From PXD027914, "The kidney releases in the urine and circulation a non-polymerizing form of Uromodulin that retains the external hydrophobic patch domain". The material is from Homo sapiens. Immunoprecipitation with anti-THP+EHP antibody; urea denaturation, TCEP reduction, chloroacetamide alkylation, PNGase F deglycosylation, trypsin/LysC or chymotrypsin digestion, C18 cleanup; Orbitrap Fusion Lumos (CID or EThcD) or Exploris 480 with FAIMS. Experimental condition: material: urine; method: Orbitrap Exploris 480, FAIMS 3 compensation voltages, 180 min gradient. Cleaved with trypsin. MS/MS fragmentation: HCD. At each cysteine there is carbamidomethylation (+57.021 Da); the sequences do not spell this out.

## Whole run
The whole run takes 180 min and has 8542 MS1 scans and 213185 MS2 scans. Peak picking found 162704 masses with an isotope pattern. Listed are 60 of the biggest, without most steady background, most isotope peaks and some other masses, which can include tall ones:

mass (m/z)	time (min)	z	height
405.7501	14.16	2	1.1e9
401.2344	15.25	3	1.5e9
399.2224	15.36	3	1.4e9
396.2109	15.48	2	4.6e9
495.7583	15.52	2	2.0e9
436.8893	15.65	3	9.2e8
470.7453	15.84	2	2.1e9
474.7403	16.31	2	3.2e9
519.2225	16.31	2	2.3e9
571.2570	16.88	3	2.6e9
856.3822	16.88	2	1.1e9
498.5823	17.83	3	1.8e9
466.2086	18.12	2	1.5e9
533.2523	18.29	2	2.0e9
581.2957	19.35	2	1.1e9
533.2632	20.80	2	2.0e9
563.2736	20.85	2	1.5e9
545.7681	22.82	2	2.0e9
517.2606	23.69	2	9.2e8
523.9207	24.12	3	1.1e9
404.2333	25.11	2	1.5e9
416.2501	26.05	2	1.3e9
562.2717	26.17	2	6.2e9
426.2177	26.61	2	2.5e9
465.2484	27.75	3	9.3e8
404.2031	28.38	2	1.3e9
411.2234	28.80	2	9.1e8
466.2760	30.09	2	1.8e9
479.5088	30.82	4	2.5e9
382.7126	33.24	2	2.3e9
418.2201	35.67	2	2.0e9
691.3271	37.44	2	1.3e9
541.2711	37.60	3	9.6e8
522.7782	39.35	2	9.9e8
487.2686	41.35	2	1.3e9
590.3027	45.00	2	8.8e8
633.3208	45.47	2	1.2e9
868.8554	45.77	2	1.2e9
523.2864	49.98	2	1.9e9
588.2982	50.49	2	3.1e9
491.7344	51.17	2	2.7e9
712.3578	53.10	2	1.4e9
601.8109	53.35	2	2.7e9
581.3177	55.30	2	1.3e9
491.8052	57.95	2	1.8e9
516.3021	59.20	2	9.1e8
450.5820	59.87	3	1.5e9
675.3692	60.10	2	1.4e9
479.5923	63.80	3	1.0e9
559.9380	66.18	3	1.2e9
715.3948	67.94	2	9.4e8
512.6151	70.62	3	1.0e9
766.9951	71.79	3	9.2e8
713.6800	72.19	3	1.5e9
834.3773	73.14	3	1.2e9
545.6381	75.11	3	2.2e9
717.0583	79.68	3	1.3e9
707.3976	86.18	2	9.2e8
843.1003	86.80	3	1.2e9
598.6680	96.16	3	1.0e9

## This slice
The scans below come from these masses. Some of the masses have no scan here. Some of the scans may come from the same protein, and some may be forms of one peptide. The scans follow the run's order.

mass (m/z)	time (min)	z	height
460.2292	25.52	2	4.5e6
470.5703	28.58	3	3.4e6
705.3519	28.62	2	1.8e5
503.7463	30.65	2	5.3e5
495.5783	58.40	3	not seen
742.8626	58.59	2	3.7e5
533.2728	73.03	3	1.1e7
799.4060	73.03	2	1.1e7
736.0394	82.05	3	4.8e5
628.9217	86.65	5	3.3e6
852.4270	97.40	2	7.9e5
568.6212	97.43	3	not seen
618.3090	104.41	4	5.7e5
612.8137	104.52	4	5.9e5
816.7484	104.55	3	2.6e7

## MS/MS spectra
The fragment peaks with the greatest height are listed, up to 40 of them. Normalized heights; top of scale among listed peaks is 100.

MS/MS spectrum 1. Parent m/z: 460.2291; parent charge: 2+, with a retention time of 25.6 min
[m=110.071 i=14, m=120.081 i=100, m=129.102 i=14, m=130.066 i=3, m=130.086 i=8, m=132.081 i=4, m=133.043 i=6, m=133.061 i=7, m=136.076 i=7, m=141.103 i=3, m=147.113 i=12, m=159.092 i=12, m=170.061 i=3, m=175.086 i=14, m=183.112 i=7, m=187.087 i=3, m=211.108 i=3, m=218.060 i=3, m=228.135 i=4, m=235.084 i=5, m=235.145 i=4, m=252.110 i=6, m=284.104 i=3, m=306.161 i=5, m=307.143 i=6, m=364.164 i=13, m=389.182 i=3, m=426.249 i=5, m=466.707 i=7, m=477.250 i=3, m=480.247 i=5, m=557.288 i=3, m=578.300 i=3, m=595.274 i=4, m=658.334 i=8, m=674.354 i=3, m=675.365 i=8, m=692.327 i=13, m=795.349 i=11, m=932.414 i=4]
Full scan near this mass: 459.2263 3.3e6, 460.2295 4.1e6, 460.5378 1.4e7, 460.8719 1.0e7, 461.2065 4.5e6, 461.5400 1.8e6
Potential peptides: {"LNPDGFEK": "almost certain, 98%"}
Fragment assignments:
[m=110.071 i=14 = ?, m=120.081 i=100 = imm F, m=129.102 i=14 = y1-H2O, m=130.066 i=3 = ?, m=130.086 i=8 = y1-NH3, m=132.081 i=4 = ?, m=133.043 i=6 = ?, m=133.061 i=7 = ?, m=136.076 i=7 = ?, m=141.103 i=3 = ?, m=147.113 i=12 = y1, m=159.092 i=12 = ?, m=170.061 i=3 = ?, m=175.086 i=14 = ?, m=183.112 i=7 = ?, m=187.087 i=3 = ?, m=211.108 i=3 = b2-NH3, m=218.060 i=3 = ?, m=228.135 i=4 = b2, m=235.084 i=5 = ?, m=235.145 i=4 = ?, m=252.110 i=6 = ?, m=284.104 i=3 = ?, m=306.161 i=5 = ?, m=307.143 i=6 = ?, m=364.164 i=13 = ?, m=389.182 i=3 = ?, m=426.249 i=5 = ?, m=466.707 i=7 = ?, m=477.250 i=3 = ?, m=480.247 i=5 = y4, m=557.288 i=3 = ?, m=578.300 i=3 = ?, m=595.274 i=4 = y5, m=658.334 i=8 = ?, m=674.354 i=3 = ?, m=675.365 i=8 = ?, m=692.327 i=13 = y6, m=795.349 i=11 = ?, m=932.414 i=4 = ?]

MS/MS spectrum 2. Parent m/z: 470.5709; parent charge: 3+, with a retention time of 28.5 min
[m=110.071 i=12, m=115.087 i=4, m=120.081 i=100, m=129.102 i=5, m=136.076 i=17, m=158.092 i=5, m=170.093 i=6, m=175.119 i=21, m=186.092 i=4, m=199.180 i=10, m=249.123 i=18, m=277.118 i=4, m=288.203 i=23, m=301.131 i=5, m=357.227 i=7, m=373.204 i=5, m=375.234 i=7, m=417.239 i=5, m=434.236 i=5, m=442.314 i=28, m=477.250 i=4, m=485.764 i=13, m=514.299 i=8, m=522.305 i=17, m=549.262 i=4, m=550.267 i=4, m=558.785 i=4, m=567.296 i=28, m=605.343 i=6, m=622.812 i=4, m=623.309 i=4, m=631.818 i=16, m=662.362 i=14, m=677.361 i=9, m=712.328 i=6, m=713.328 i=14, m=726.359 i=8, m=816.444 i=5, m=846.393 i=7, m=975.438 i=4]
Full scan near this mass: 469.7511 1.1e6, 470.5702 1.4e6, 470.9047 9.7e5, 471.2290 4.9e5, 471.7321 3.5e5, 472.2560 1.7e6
Potential peptides: {"FEYHRYPELR": "almost certain, 99%"}
Fragment assignments:
[m=110.071 i=12 = imm H, m=115.087 i=4 = ?, m=120.081 i=100 = imm F, m=129.102 i=5 = ?, m=136.076 i=17 = imm Y, m=158.092 i=5 = y1-NH3, m=170.093 i=6 = ?, m=175.119 i=21 = y1, m=186.092 i=4 = ?, m=199.180 i=10 = ?, m=249.123 i=18 = a2, m=277.118 i=4 = b2, m=288.203 i=23 = y2, m=301.131 i=5 = internal YH, m=357.227 i=7 = ?, m=373.204 i=5 = ?, m=375.234 i=7 = ?, m=417.239 i=5 = ?, m=434.236 i=5 = ?, m=442.314 i=28 = ?, m=477.250 i=4 = y7-NH3^2+, m=485.764 i=13 = y7^2+, m=514.299 i=8 = y4, m=522.305 i=17 = ?, m=549.262 i=4 = ?, m=550.267 i=4 = ?, m=558.785 i=4 = y8-NH3^2+, m=567.296 i=28 = y8^2+, m=605.343 i=6 = ?, m=622.812 i=4 = y9-H2O^2+, m=623.309 i=4 = y9-NH3^2+, m=631.818 i=16 = y9^2+, m=662.362 i=14 = ?, m=677.361 i=9 = y5, m=712.328 i=6 = ?, m=713.328 i=14 = ?, m=726.359 i=8 = ?, m=816.444 i=5 = y6-NH3, m=846.393 i=7 = ?, m=975.438 i=4 = ?]

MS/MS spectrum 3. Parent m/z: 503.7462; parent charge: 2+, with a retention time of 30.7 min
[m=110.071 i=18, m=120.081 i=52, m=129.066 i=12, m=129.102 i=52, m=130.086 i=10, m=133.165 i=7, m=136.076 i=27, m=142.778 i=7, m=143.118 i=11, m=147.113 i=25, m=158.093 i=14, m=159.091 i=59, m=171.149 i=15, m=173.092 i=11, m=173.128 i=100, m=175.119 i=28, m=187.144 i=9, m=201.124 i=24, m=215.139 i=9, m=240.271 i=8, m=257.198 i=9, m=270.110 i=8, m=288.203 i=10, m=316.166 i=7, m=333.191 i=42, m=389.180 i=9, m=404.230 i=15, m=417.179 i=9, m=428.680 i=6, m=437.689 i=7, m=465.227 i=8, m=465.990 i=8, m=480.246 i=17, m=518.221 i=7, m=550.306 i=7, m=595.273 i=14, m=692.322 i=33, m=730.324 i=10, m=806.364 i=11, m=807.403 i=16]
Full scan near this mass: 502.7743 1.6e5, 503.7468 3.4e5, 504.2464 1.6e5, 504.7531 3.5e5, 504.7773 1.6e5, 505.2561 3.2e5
Relative to scan 1, this peptide measures about 87.03 Da heavier. Recurring here: scan 1's y1, y4, y5 and y6.
Potential peptides: {"SLNPDGFEK": "almost certain, 99%"}
Fragment assignments:
[m=110.071 i=18 = ?, m=120.081 i=52 = imm F, m=129.066 i=12 = ?, m=129.102 i=52 = y1-H2O, m=130.086 i=10 = y1-NH3, m=133.165 i=7 = ?, m=136.076 i=27 = ?, m=142.778 i=7 = ?, m=143.118 i=11 = ?, m=147.113 i=25 = y1, m=158.093 i=14 = ?, m=159.091 i=59 = ?, m=171.149 i=15 = ?, m=173.092 i=11 = ?, m=173.128 i=100 = a2, m=175.119 i=28 = ?, m=187.144 i=9 = ?, m=201.124 i=24 = b2, m=215.139 i=9 = ?, m=240.271 i=8 = ?, m=257.198 i=9 = ?, m=270.110 i=8 = internal PDG, m=288.203 i=10 = ?, m=316.166 i=7 = ?, m=333.191 i=42 = ?, m=389.180 i=9 = ?, m=404.230 i=15 = ?, m=417.179 i=9 = internal PDGF, m=428.680 i=6 = ?, m=437.689 i=7 = ?, m=465.227 i=8 = ?, m=465.990 i=8 = ?, m=480.246 i=17 = y4, m=518.221 i=7 = ?, m=550.306 i=7 = ?, m=595.273 i=14 = y5, m=692.322 i=33 = y6, m=730.324 i=10 = ?, m=806.364 i=11 = y7, m=807.403 i=16 = ?]

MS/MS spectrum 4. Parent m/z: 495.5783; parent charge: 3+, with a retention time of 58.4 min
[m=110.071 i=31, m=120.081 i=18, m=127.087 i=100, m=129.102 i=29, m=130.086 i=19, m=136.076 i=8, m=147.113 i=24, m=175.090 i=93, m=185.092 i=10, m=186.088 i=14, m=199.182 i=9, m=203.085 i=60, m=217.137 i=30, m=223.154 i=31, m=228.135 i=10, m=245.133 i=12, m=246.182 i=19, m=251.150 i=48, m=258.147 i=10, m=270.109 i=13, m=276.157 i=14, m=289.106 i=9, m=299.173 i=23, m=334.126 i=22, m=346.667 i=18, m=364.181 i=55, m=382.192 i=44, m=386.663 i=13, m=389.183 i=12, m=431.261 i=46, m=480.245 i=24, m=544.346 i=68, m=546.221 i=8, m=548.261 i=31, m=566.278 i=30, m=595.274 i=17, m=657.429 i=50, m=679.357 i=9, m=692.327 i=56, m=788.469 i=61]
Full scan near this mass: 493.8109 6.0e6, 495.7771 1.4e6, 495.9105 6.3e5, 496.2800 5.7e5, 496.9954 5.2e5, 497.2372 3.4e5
Compared with scan 3, the neutral mass is about 478.24 Da heavier. Recurring here: that scan's y1, y4, y5 and y6. Shifted by that mass: scan 3's b2 to 679.357 (b6 here).
Potential peptides: {"HIMPSLNPDGFEK": "almost certain, 99%"}
Fragment assignments:
[m=110.071 i=31 = imm H, m=120.081 i=18 = imm F, m=127.087 i=100 = ?, m=129.102 i=29 = y1-H2O, m=130.086 i=19 = y1-NH3, m=136.076 i=8 = ?, m=147.113 i=24 = y1, m=175.090 i=93 = ?, m=185.092 i=10 = ?, m=186.088 i=14 = ?, m=199.182 i=9 = ?, m=203.085 i=60 = ?, m=217.137 i=30 = ?, m=223.154 i=31 = a2, m=228.135 i=10 = ?, m=245.133 i=12 = ?, m=246.182 i=19 = ?, m=251.150 i=48 = b2, m=258.147 i=10 = y2-H2O, m=270.109 i=13 = internal PDG, m=276.157 i=14 = y2, m=289.106 i=9 = ?, m=299.173 i=23 = ?, m=334.126 i=22 = ?, m=346.667 i=18 = y6^2+, m=364.181 i=55 = b3-H2O, m=382.192 i=44 = b3, m=386.663 i=13 = ?, m=389.183 i=12 = ?, m=431.261 i=46 = ?, m=480.245 i=24 = y4, m=544.346 i=68 = ?, m=546.221 i=8 = internal PDGFE, m=548.261 i=31 = b5-H2O, m=566.278 i=30 = b5, m=595.274 i=17 = y5, m=657.429 i=50 = ?, m=679.357 i=9 = b6, m=692.327 i=56 = y6, m=788.469 i=61 = ?]

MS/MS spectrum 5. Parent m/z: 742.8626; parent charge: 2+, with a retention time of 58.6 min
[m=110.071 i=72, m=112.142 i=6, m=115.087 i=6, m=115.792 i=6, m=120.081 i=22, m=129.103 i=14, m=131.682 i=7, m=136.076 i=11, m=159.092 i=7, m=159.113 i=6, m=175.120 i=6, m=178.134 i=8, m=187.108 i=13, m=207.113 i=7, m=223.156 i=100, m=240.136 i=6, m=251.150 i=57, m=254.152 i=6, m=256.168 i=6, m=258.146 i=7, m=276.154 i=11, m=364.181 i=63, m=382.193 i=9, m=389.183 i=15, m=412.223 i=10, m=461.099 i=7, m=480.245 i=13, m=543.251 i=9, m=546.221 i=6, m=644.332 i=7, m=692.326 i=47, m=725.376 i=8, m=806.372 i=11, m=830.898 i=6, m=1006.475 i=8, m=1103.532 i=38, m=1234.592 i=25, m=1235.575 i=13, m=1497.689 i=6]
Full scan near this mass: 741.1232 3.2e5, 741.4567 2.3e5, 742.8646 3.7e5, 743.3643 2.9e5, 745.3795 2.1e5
The same neutral mass as scan 4, in a different charge state and at about the same time. Shared peaks include scan 4's b2, b3, y2, y4 and y6.
Potential peptides: {"HIMPSLNPDGFEK": "almost certain, 99%"}
Fragment assignments:
[m=110.071 i=72 = imm H, m=112.142 i=6 = ?, m=115.087 i=6 = ?, m=115.792 i=6 = ?, m=120.081 i=22 = imm F, m=129.103 i=14 = y1-H2O, m=131.682 i=7 = ?, m=136.076 i=11 = ?, m=159.092 i=7 = ?, m=159.113 i=6 = ?, m=175.120 i=6 = ?, m=178.134 i=8 = ?, m=187.108 i=13 = ?, m=207.113 i=7 = ?, m=223.156 i=100 = a2, m=240.136 i=6 = ?, m=251.150 i=57 = b2, m=254.152 i=6 = ?, m=256.168 i=6 = ?, m=258.146 i=7 = y2-H2O, m=276.154 i=11 = y2, m=364.181 i=63 = b3-H2O, m=382.193 i=9 = b3, m=389.183 i=15 = ?, m=412.223 i=10 = ?, m=461.099 i=7 = ?, m=480.245 i=13 = y4, m=543.251 i=9 = ?, m=546.221 i=6 = internal PDGFE, m=644.332 i=7 = ?, m=692.326 i=47 = y6, m=725.376 i=8 = ?, m=806.372 i=11 = y7, m=830.898 i=6 = ?, m=1006.475 i=8 = y9, m=1103.532 i=38 = y10, m=1234.592 i=25 = y11, m=1235.575 i=13 = ?, m=1497.689 i=6 = ?]

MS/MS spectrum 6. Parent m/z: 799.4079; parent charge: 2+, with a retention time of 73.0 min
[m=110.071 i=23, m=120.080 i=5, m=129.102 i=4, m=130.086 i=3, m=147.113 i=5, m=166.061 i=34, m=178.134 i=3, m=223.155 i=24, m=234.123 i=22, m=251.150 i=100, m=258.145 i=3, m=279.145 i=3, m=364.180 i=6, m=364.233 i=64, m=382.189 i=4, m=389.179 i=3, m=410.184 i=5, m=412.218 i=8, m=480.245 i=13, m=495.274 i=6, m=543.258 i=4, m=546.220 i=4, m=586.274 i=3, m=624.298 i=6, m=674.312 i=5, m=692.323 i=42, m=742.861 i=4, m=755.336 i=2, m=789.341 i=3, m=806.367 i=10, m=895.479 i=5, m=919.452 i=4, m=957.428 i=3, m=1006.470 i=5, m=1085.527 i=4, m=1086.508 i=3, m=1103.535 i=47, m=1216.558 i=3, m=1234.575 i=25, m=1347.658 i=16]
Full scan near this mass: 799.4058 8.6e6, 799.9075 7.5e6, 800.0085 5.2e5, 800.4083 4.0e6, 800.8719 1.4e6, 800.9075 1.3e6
Relative to scan 4, the neutral mass is about 113.09 Da heavier. Shared peaks include that scan's y1, y4 and y6. Shifted by that mass: that scan's b2 to 364.233 (b3 here), b3 to 495.274 (b4 here).
Potential peptides: {"IHIMPSLNPDGFEK": "almost certain, 99%"}
Fragment assignments:
[m=110.071 i=23 = imm H, m=120.080 i=5 = imm F, m=129.102 i=4 = y1-H2O, m=130.086 i=3 = y1-NH3, m=147.113 i=5 = y1, m=166.061 i=34 = ?, m=178.134 i=3 = ?, m=223.155 i=24 = a2, m=234.123 i=22 = ?, m=251.150 i=100 = b2, m=258.145 i=3 = y2-H2O, m=279.145 i=3 = ?, m=364.180 i=6 = ?, m=364.233 i=64 = b3, m=382.189 i=4 = internal HIM, m=389.179 i=3 = ?, m=410.184 i=5 = ?, m=412.218 i=8 = internal PSLN, m=480.245 i=13 = y4, m=495.274 i=6 = b4, m=543.258 i=4 = ?, m=546.220 i=4 = internal PDGFE, m=586.274 i=3 = ?, m=624.298 i=6 = internal PSLNPD, m=674.312 i=5 = y6-H2O, m=692.323 i=42 = y6, m=742.861 i=4 = y13^2+, m=755.336 i=2 = ?, m=789.341 i=3 = y7-NH3, m=806.367 i=10 = y7, m=895.479 i=5 = ?, m=919.452 i=4 = y8, m=957.428 i=3 = ?, m=1006.470 i=5 = ?, m=1085.527 i=4 = y10-H2O, m=1086.508 i=3 = y10-NH3, m=1103.535 i=47 = y10, m=1216.558 i=3 = y11-H2O, m=1234.575 i=25 = y11, m=1347.658 i=16 = y12]

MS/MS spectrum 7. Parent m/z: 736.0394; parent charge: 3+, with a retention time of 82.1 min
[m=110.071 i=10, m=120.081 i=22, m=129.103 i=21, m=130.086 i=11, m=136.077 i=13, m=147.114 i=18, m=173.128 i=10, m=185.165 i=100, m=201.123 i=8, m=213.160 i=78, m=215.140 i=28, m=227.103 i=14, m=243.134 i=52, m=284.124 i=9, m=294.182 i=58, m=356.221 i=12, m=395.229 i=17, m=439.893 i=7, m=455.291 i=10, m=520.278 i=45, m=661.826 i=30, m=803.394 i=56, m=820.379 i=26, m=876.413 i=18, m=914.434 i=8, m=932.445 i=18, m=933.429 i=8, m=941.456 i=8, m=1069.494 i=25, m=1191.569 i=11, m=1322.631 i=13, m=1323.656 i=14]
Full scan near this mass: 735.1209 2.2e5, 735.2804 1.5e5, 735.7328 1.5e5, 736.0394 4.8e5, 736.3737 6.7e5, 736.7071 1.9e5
Potential peptides: {"LVIELSDNPGVHEPGEPEFK": "highly likely, 90%"}
Fragment assignments:
[m=110.071 i=10 = imm H, m=120.081 i=22 = imm F, m=129.103 i=21 = y1-H2O, m=130.086 i=11 = y1-NH3, m=136.077 i=13 = ?, m=147.114 i=18 = y1, m=173.128 i=10 = internal LS-CO, m=185.165 i=100 = a2, m=201.123 i=8 = internal LS, m=213.160 i=78 = b2, m=215.140 i=28 = internal IE-CO, m=227.103 i=14 = internal EP, m=243.134 i=52 = internal IE, m=284.124 i=9 = internal EPG, m=294.182 i=58 = y2, m=356.221 i=12 = internal IEL, m=395.229 i=17 = ?, m=439.893 i=7 = ?, m=455.291 i=10 = b4, m=520.278 i=45 = y4, m=661.826 i=30 = y12^2+, m=803.394 i=56 = y7, m=820.379 i=26 = ?, m=876.413 i=18 = y16^2+, m=914.434 i=8 = y8-H2O, m=932.445 i=18 = y8, m=933.429 i=8 = ?, m=941.456 i=8 = ?, m=1069.494 i=25 = y9, m=1191.569 i=11 = ?, m=1322.631 i=13 = y12, m=1323.656 i=14 = ?]

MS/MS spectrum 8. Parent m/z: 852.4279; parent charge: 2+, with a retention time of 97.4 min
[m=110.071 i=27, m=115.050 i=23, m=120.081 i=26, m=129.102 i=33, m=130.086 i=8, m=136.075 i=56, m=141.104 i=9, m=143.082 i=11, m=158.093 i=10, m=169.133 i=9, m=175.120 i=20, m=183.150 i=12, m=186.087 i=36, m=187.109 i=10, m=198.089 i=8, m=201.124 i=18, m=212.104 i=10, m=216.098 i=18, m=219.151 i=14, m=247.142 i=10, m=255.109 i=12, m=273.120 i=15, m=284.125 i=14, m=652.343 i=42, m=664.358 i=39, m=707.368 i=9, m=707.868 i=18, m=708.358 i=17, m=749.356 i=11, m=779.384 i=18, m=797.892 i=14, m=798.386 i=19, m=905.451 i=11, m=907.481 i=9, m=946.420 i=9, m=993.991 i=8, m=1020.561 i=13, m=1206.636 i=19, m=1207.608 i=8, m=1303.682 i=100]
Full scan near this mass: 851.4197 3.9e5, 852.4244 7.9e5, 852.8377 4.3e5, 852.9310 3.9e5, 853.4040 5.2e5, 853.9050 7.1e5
Potential peptides: {"(+43.01)-AASQPGELKDWFVGR": "highly likely, 85%"}
Fragment assignments:
[m=110.071 i=27 = ?, m=115.050 i=23 = b1, m=120.081 i=26 = imm F, m=129.102 i=33 = ?, m=130.086 i=8 = ?, m=136.075 i=56 = ?, m=141.104 i=9 = ?, m=143.082 i=11 = ?, m=158.093 i=10 = a2, m=169.133 i=9 = ?, m=175.120 i=20 = y1, m=183.150 i=12 = ?, m=186.087 i=36 = b2, m=187.109 i=10 = ?, m=198.089 i=8 = internal SQ-H2O, m=201.124 i=18 = ?, m=212.104 i=10 = ?, m=216.098 i=18 = internal SQ, m=219.151 i=14 = internal FV-CO, m=247.142 i=10 = internal FV, m=255.109 i=12 = b3-H2O, m=273.120 i=15 = b3, m=284.125 i=14 = internal PGE, m=652.343 i=42 = y11^2+, m=664.358 i=39 = y5, m=707.368 i=9 = y12-H2O^2+, m=707.868 i=18 = ?, m=708.358 i=17 = ?, m=749.356 i=11 = ?, m=779.384 i=18 = y6, m=797.892 i=14 = ?, m=798.386 i=19 = ?, m=905.451 i=11 = ?, m=907.481 i=9 = y7, m=946.420 i=9 = ?, m=993.991 i=8 = ?, m=1020.561 i=13 = y8, m=1206.636 i=19 = y10, m=1207.608 i=8 = ?, m=1303.682 i=100 = y11]

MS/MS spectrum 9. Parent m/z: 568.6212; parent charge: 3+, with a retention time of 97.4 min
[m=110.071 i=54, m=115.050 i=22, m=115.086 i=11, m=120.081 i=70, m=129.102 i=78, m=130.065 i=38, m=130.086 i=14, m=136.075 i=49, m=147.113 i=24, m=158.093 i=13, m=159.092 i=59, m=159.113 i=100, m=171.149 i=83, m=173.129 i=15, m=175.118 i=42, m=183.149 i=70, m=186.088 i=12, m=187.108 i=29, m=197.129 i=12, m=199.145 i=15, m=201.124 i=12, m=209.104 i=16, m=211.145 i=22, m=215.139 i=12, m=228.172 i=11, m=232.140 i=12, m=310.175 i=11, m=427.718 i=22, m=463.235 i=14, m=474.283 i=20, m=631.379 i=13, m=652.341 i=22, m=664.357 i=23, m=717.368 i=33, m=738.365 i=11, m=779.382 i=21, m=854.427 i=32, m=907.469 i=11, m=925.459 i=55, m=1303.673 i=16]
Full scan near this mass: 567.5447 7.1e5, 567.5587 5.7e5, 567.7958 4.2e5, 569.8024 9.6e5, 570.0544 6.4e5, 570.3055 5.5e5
The same neutral mass as scan 8, at another charge and at about the same time. Shared peaks include that scan's b1, b2, y1, y5, y6, y7, y11 and y11^2+.
Potential peptides: {"(+43.01)-AASQPGELKDWFVGR": "highly likely, 85%"}
Fragment assignments:
[m=110.071 i=54 = ?, m=115.050 i=22 = b1, m=115.086 i=11 = ?, m=120.081 i=70 = imm F, m=129.102 i=78 = ?, m=130.065 i=38 = ?, m=130.086 i=14 = ?, m=136.075 i=49 = ?, m=147.113 i=24 = ?, m=158.093 i=13 = a2, m=159.092 i=59 = imm W, m=159.113 i=100 = ?, m=171.149 i=83 = ?, m=173.129 i=15 = ?, m=175.118 i=42 = y1, m=183.149 i=70 = ?, m=186.088 i=12 = b2, m=187.108 i=29 = ?, m=197.129 i=12 = ?, m=199.145 i=15 = ?, m=201.124 i=12 = ?, m=209.104 i=16 = ?, m=211.145 i=22 = ?, m=215.139 i=12 = ?, m=228.172 i=11 = ?, m=232.140 i=12 = y2, m=310.175 i=11 = ?, m=427.718 i=22 = ?, m=463.235 i=14 = b9^2+, m=474.283 i=20 = ?, m=631.379 i=13 = ?, m=652.341 i=22 = y11^2+, m=664.357 i=23 = y5, m=717.368 i=33 = ?, m=738.365 i=11 = ?, m=779.382 i=21 = y6, m=854.427 i=32 = ?, m=907.469 i=11 = y7, m=925.459 i=55 = b9, m=1303.673 i=16 = y11]

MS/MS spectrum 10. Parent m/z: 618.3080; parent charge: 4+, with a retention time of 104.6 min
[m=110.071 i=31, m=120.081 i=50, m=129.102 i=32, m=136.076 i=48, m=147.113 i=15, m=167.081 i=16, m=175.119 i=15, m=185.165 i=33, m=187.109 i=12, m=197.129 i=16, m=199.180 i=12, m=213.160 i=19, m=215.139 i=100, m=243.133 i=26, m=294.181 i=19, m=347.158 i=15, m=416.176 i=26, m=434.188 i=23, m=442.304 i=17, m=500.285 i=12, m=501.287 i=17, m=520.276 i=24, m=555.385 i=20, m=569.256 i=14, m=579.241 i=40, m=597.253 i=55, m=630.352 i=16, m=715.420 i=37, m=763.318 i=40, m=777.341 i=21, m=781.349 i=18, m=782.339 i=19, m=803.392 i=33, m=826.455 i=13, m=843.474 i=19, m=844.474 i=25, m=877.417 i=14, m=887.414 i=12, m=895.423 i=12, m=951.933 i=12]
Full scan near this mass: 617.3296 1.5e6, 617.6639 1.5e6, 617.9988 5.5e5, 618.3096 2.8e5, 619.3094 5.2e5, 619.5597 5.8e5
Potential peptides: {"ELLVIELSDNPGVHEPGEPEFK with a sodium ion in place of a proton (+21.982 Da); the site is not settled": "about even, 40%"}
Fragment assignments:
[m=110.071 i=31 = imm H, m=120.081 i=50 = imm F, m=129.102 i=32 = y1-H2O, m=136.076 i=48 = ?, m=147.113 i=15 = y1, m=167.081 i=16 = ?, m=175.119 i=15 = ?, m=185.165 i=33 = ?, m=187.109 i=12 = ?, m=197.129 i=16 = ?, m=199.180 i=12 = ?, m=213.160 i=19 = ?, m=215.139 i=100 = a2, m=243.133 i=26 = b2, m=294.181 i=19 = y2, m=347.158 i=15 = ?, m=416.176 i=26 = ?, m=434.188 i=23 = ?, m=442.304 i=17 = ?, m=500.285 i=12 = ?, m=501.287 i=17 = ?, m=520.276 i=24 = y4, m=555.385 i=20 = ?, m=569.256 i=14 = ?, m=579.241 i=40 = ?, m=597.253 i=55 = ?, m=630.352 i=16 = ?, m=715.420 i=37 = ?, m=763.318 i=40 = ?, m=777.341 i=21 = ?, m=781.349 i=18 = ?, m=782.339 i=19 = ?, m=803.392 i=33 = y7, m=826.455 i=13 = ?, m=843.474 i=19 = ?, m=844.474 i=25 = ?, m=877.417 i=14 = ?, m=887.414 i=12 = y16^2+, m=895.423 i=12 = ?, m=951.933 i=12 = y17^2+]

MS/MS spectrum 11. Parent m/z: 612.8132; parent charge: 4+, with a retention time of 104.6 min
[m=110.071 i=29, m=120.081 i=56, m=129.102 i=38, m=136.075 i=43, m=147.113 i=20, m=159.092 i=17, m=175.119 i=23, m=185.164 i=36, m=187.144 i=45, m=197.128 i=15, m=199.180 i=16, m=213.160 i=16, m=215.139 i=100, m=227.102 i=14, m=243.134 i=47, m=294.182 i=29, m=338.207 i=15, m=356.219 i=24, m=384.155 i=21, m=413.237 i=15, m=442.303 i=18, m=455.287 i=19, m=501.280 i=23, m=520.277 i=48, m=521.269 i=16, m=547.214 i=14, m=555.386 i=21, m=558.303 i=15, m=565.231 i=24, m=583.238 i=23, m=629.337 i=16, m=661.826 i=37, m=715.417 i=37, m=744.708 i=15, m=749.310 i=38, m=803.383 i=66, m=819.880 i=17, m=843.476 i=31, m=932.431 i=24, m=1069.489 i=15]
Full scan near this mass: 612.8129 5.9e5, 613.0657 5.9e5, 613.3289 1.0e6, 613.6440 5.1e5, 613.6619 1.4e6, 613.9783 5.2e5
Compared with scan 7, the neutral mass is about 242.13 Da heavier. The peaks in common include that scan's y1, y2, y4, y7, y8, y9 and y12^2+. Moved by the same mass: that scan's b2 to 455.287 (b4 here).
Potential peptides: {"ELLVIELSDNPGVHEPGEPEFK": "almost certain, 99%"}
Fragment assignments:
[m=110.071 i=29 = imm H, m=120.081 i=56 = imm F, m=129.102 i=38 = y1-H2O, m=136.075 i=43 = ?, m=147.113 i=20 = y1, m=159.092 i=17 = ?, m=175.119 i=23 = ?, m=185.164 i=36 = internal LV-CO, m=187.144 i=45 = ?, m=197.128 i=15 = ?, m=199.180 i=16 = ?, m=213.160 i=16 = internal LV, m=215.139 i=100 = a2, m=227.102 i=14 = internal EP, m=243.134 i=47 = b2, m=294.182 i=29 = y2, m=338.207 i=15 = b3-H2O, m=356.219 i=24 = b3, m=384.155 i=21 = ?, m=413.237 i=15 = ?, m=442.303 i=18 = ?, m=455.287 i=19 = b4, m=501.280 i=23 = ?, m=520.277 i=48 = y4, m=521.269 i=16 = ?, m=547.214 i=14 = ?, m=555.386 i=21 = ?, m=558.303 i=15 = ?, m=565.231 i=24 = ?, m=583.238 i=23 = ?, m=629.337 i=16 = ?, m=661.826 i=37 = y12^2+, m=715.417 i=37 = ?, m=744.708 i=15 = ?, m=749.310 i=38 = ?, m=803.383 i=66 = y7, m=819.880 i=17 = y15^2+, m=843.476 i=31 = ?, m=932.431 i=24 = y8, m=1069.489 i=15 = y9]

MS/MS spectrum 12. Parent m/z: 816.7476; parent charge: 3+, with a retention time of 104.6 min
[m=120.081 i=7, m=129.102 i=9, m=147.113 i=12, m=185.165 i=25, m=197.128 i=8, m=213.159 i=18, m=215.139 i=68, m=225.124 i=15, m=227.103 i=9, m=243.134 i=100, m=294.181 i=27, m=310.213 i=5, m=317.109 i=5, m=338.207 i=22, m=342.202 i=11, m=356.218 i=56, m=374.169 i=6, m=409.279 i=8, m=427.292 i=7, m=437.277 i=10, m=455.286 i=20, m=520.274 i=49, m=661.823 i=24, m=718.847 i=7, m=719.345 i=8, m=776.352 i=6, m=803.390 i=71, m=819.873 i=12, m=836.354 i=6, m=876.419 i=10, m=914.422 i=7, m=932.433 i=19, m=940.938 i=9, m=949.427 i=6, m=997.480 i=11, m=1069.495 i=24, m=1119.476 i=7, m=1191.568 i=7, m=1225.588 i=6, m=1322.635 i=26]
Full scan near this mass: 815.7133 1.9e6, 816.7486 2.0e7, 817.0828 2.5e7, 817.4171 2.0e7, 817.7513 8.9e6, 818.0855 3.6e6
The same neutral mass as scan 11, in a different charge state and at about the same time. Recurring here: that scan's y1, y2, y4, y7, y8, y9, y12^2+ and y15^2+.
Potential peptides: {"ELLVIELSDNPGVHEPGEPEFK": "almost certain, 99%"}
Fragment assignments:
[m=120.081 i=7 = imm F, m=129.102 i=9 = y1-H2O, m=147.113 i=12 = y1, m=185.165 i=25 = internal LV-CO, m=197.128 i=8 = ?, m=213.159 i=18 = internal LV, m=215.139 i=68 = a2, m=225.124 i=15 = b2-H2O, m=227.103 i=9 = internal EP, m=243.134 i=100 = b2, m=294.181 i=27 = y2, m=310.213 i=5 = ?, m=317.109 i=5 = internal SDN, m=338.207 i=22 = b3-H2O, m=342.202 i=11 = internal VIE, m=356.218 i=56 = b3, m=374.169 i=6 = internal PEF, m=409.279 i=8 = ?, m=427.292 i=7 = a4, m=437.277 i=10 = b4-H2O, m=455.286 i=20 = b4, m=520.274 i=49 = y4, m=661.823 i=24 = y12^2+, m=718.847 i=7 = y13^2+, m=719.345 i=8 = y13^2+ 13C, m=776.352 i=6 = y14^2+, m=803.390 i=71 = y7, m=819.873 i=12 = y15^2+, m=836.354 i=6 = ?, m=876.419 i=10 = y16^2+, m=914.422 i=7 = y8-H2O, m=932.433 i=19 = y8, m=940.938 i=9 = y17^2+, m=949.427 i=6 = ?, m=997.480 i=11 = y18^2+, m=1069.495 i=24 = y9, m=1119.476 i=7 = ?, m=1191.568 i=7 = ?, m=1225.588 i=6 = y11, m=1322.635 i=26 = y12]

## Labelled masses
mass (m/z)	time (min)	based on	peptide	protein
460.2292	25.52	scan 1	LNPDGFEK	CPE
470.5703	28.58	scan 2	FEYHRYPELR	CPE
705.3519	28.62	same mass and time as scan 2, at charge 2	FEYHRYPELR	CPE
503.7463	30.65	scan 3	SLNPDGFEK	CPE
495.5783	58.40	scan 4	HIMPSLNPDGFEK	CPE
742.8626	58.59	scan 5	HIMPSLNPDGFEK	CPE
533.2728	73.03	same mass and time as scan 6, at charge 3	IHIMPSLNPDGFEK	CPE
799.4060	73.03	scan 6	IHIMPSLNPDGFEK	CPE
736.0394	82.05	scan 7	LVIELSDNPGVHEPGEPEFK	CPE
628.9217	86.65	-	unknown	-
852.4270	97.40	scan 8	(+43.01)-AASQPGELKDWFVGR	CPE
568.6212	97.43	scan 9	(+43.01)-AASQPGELKDWFVGR	CPE
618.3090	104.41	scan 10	ELLVIELSDNPGVHEPGEPEFK and a sodium ion in place of a proton (+21.982 Da), position not fixed by the fragments (only a guess)	CPE, if the peptide is right
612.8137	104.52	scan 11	ELLVIELSDNPGVHEPGEPEFK	CPE
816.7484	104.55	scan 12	ELLVIELSDNPGVHEPGEPEFK	CPE

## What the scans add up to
- Scans 1, 2, 3, 4, 5, 6, 7, 8, 9, 11 and 12: 8 peptides of Carboxypeptidase E (CPE, P16870). These scans cover residues 51-60, 87-108 and 151-179 of its 476 residues. Scan 10 may belong here too.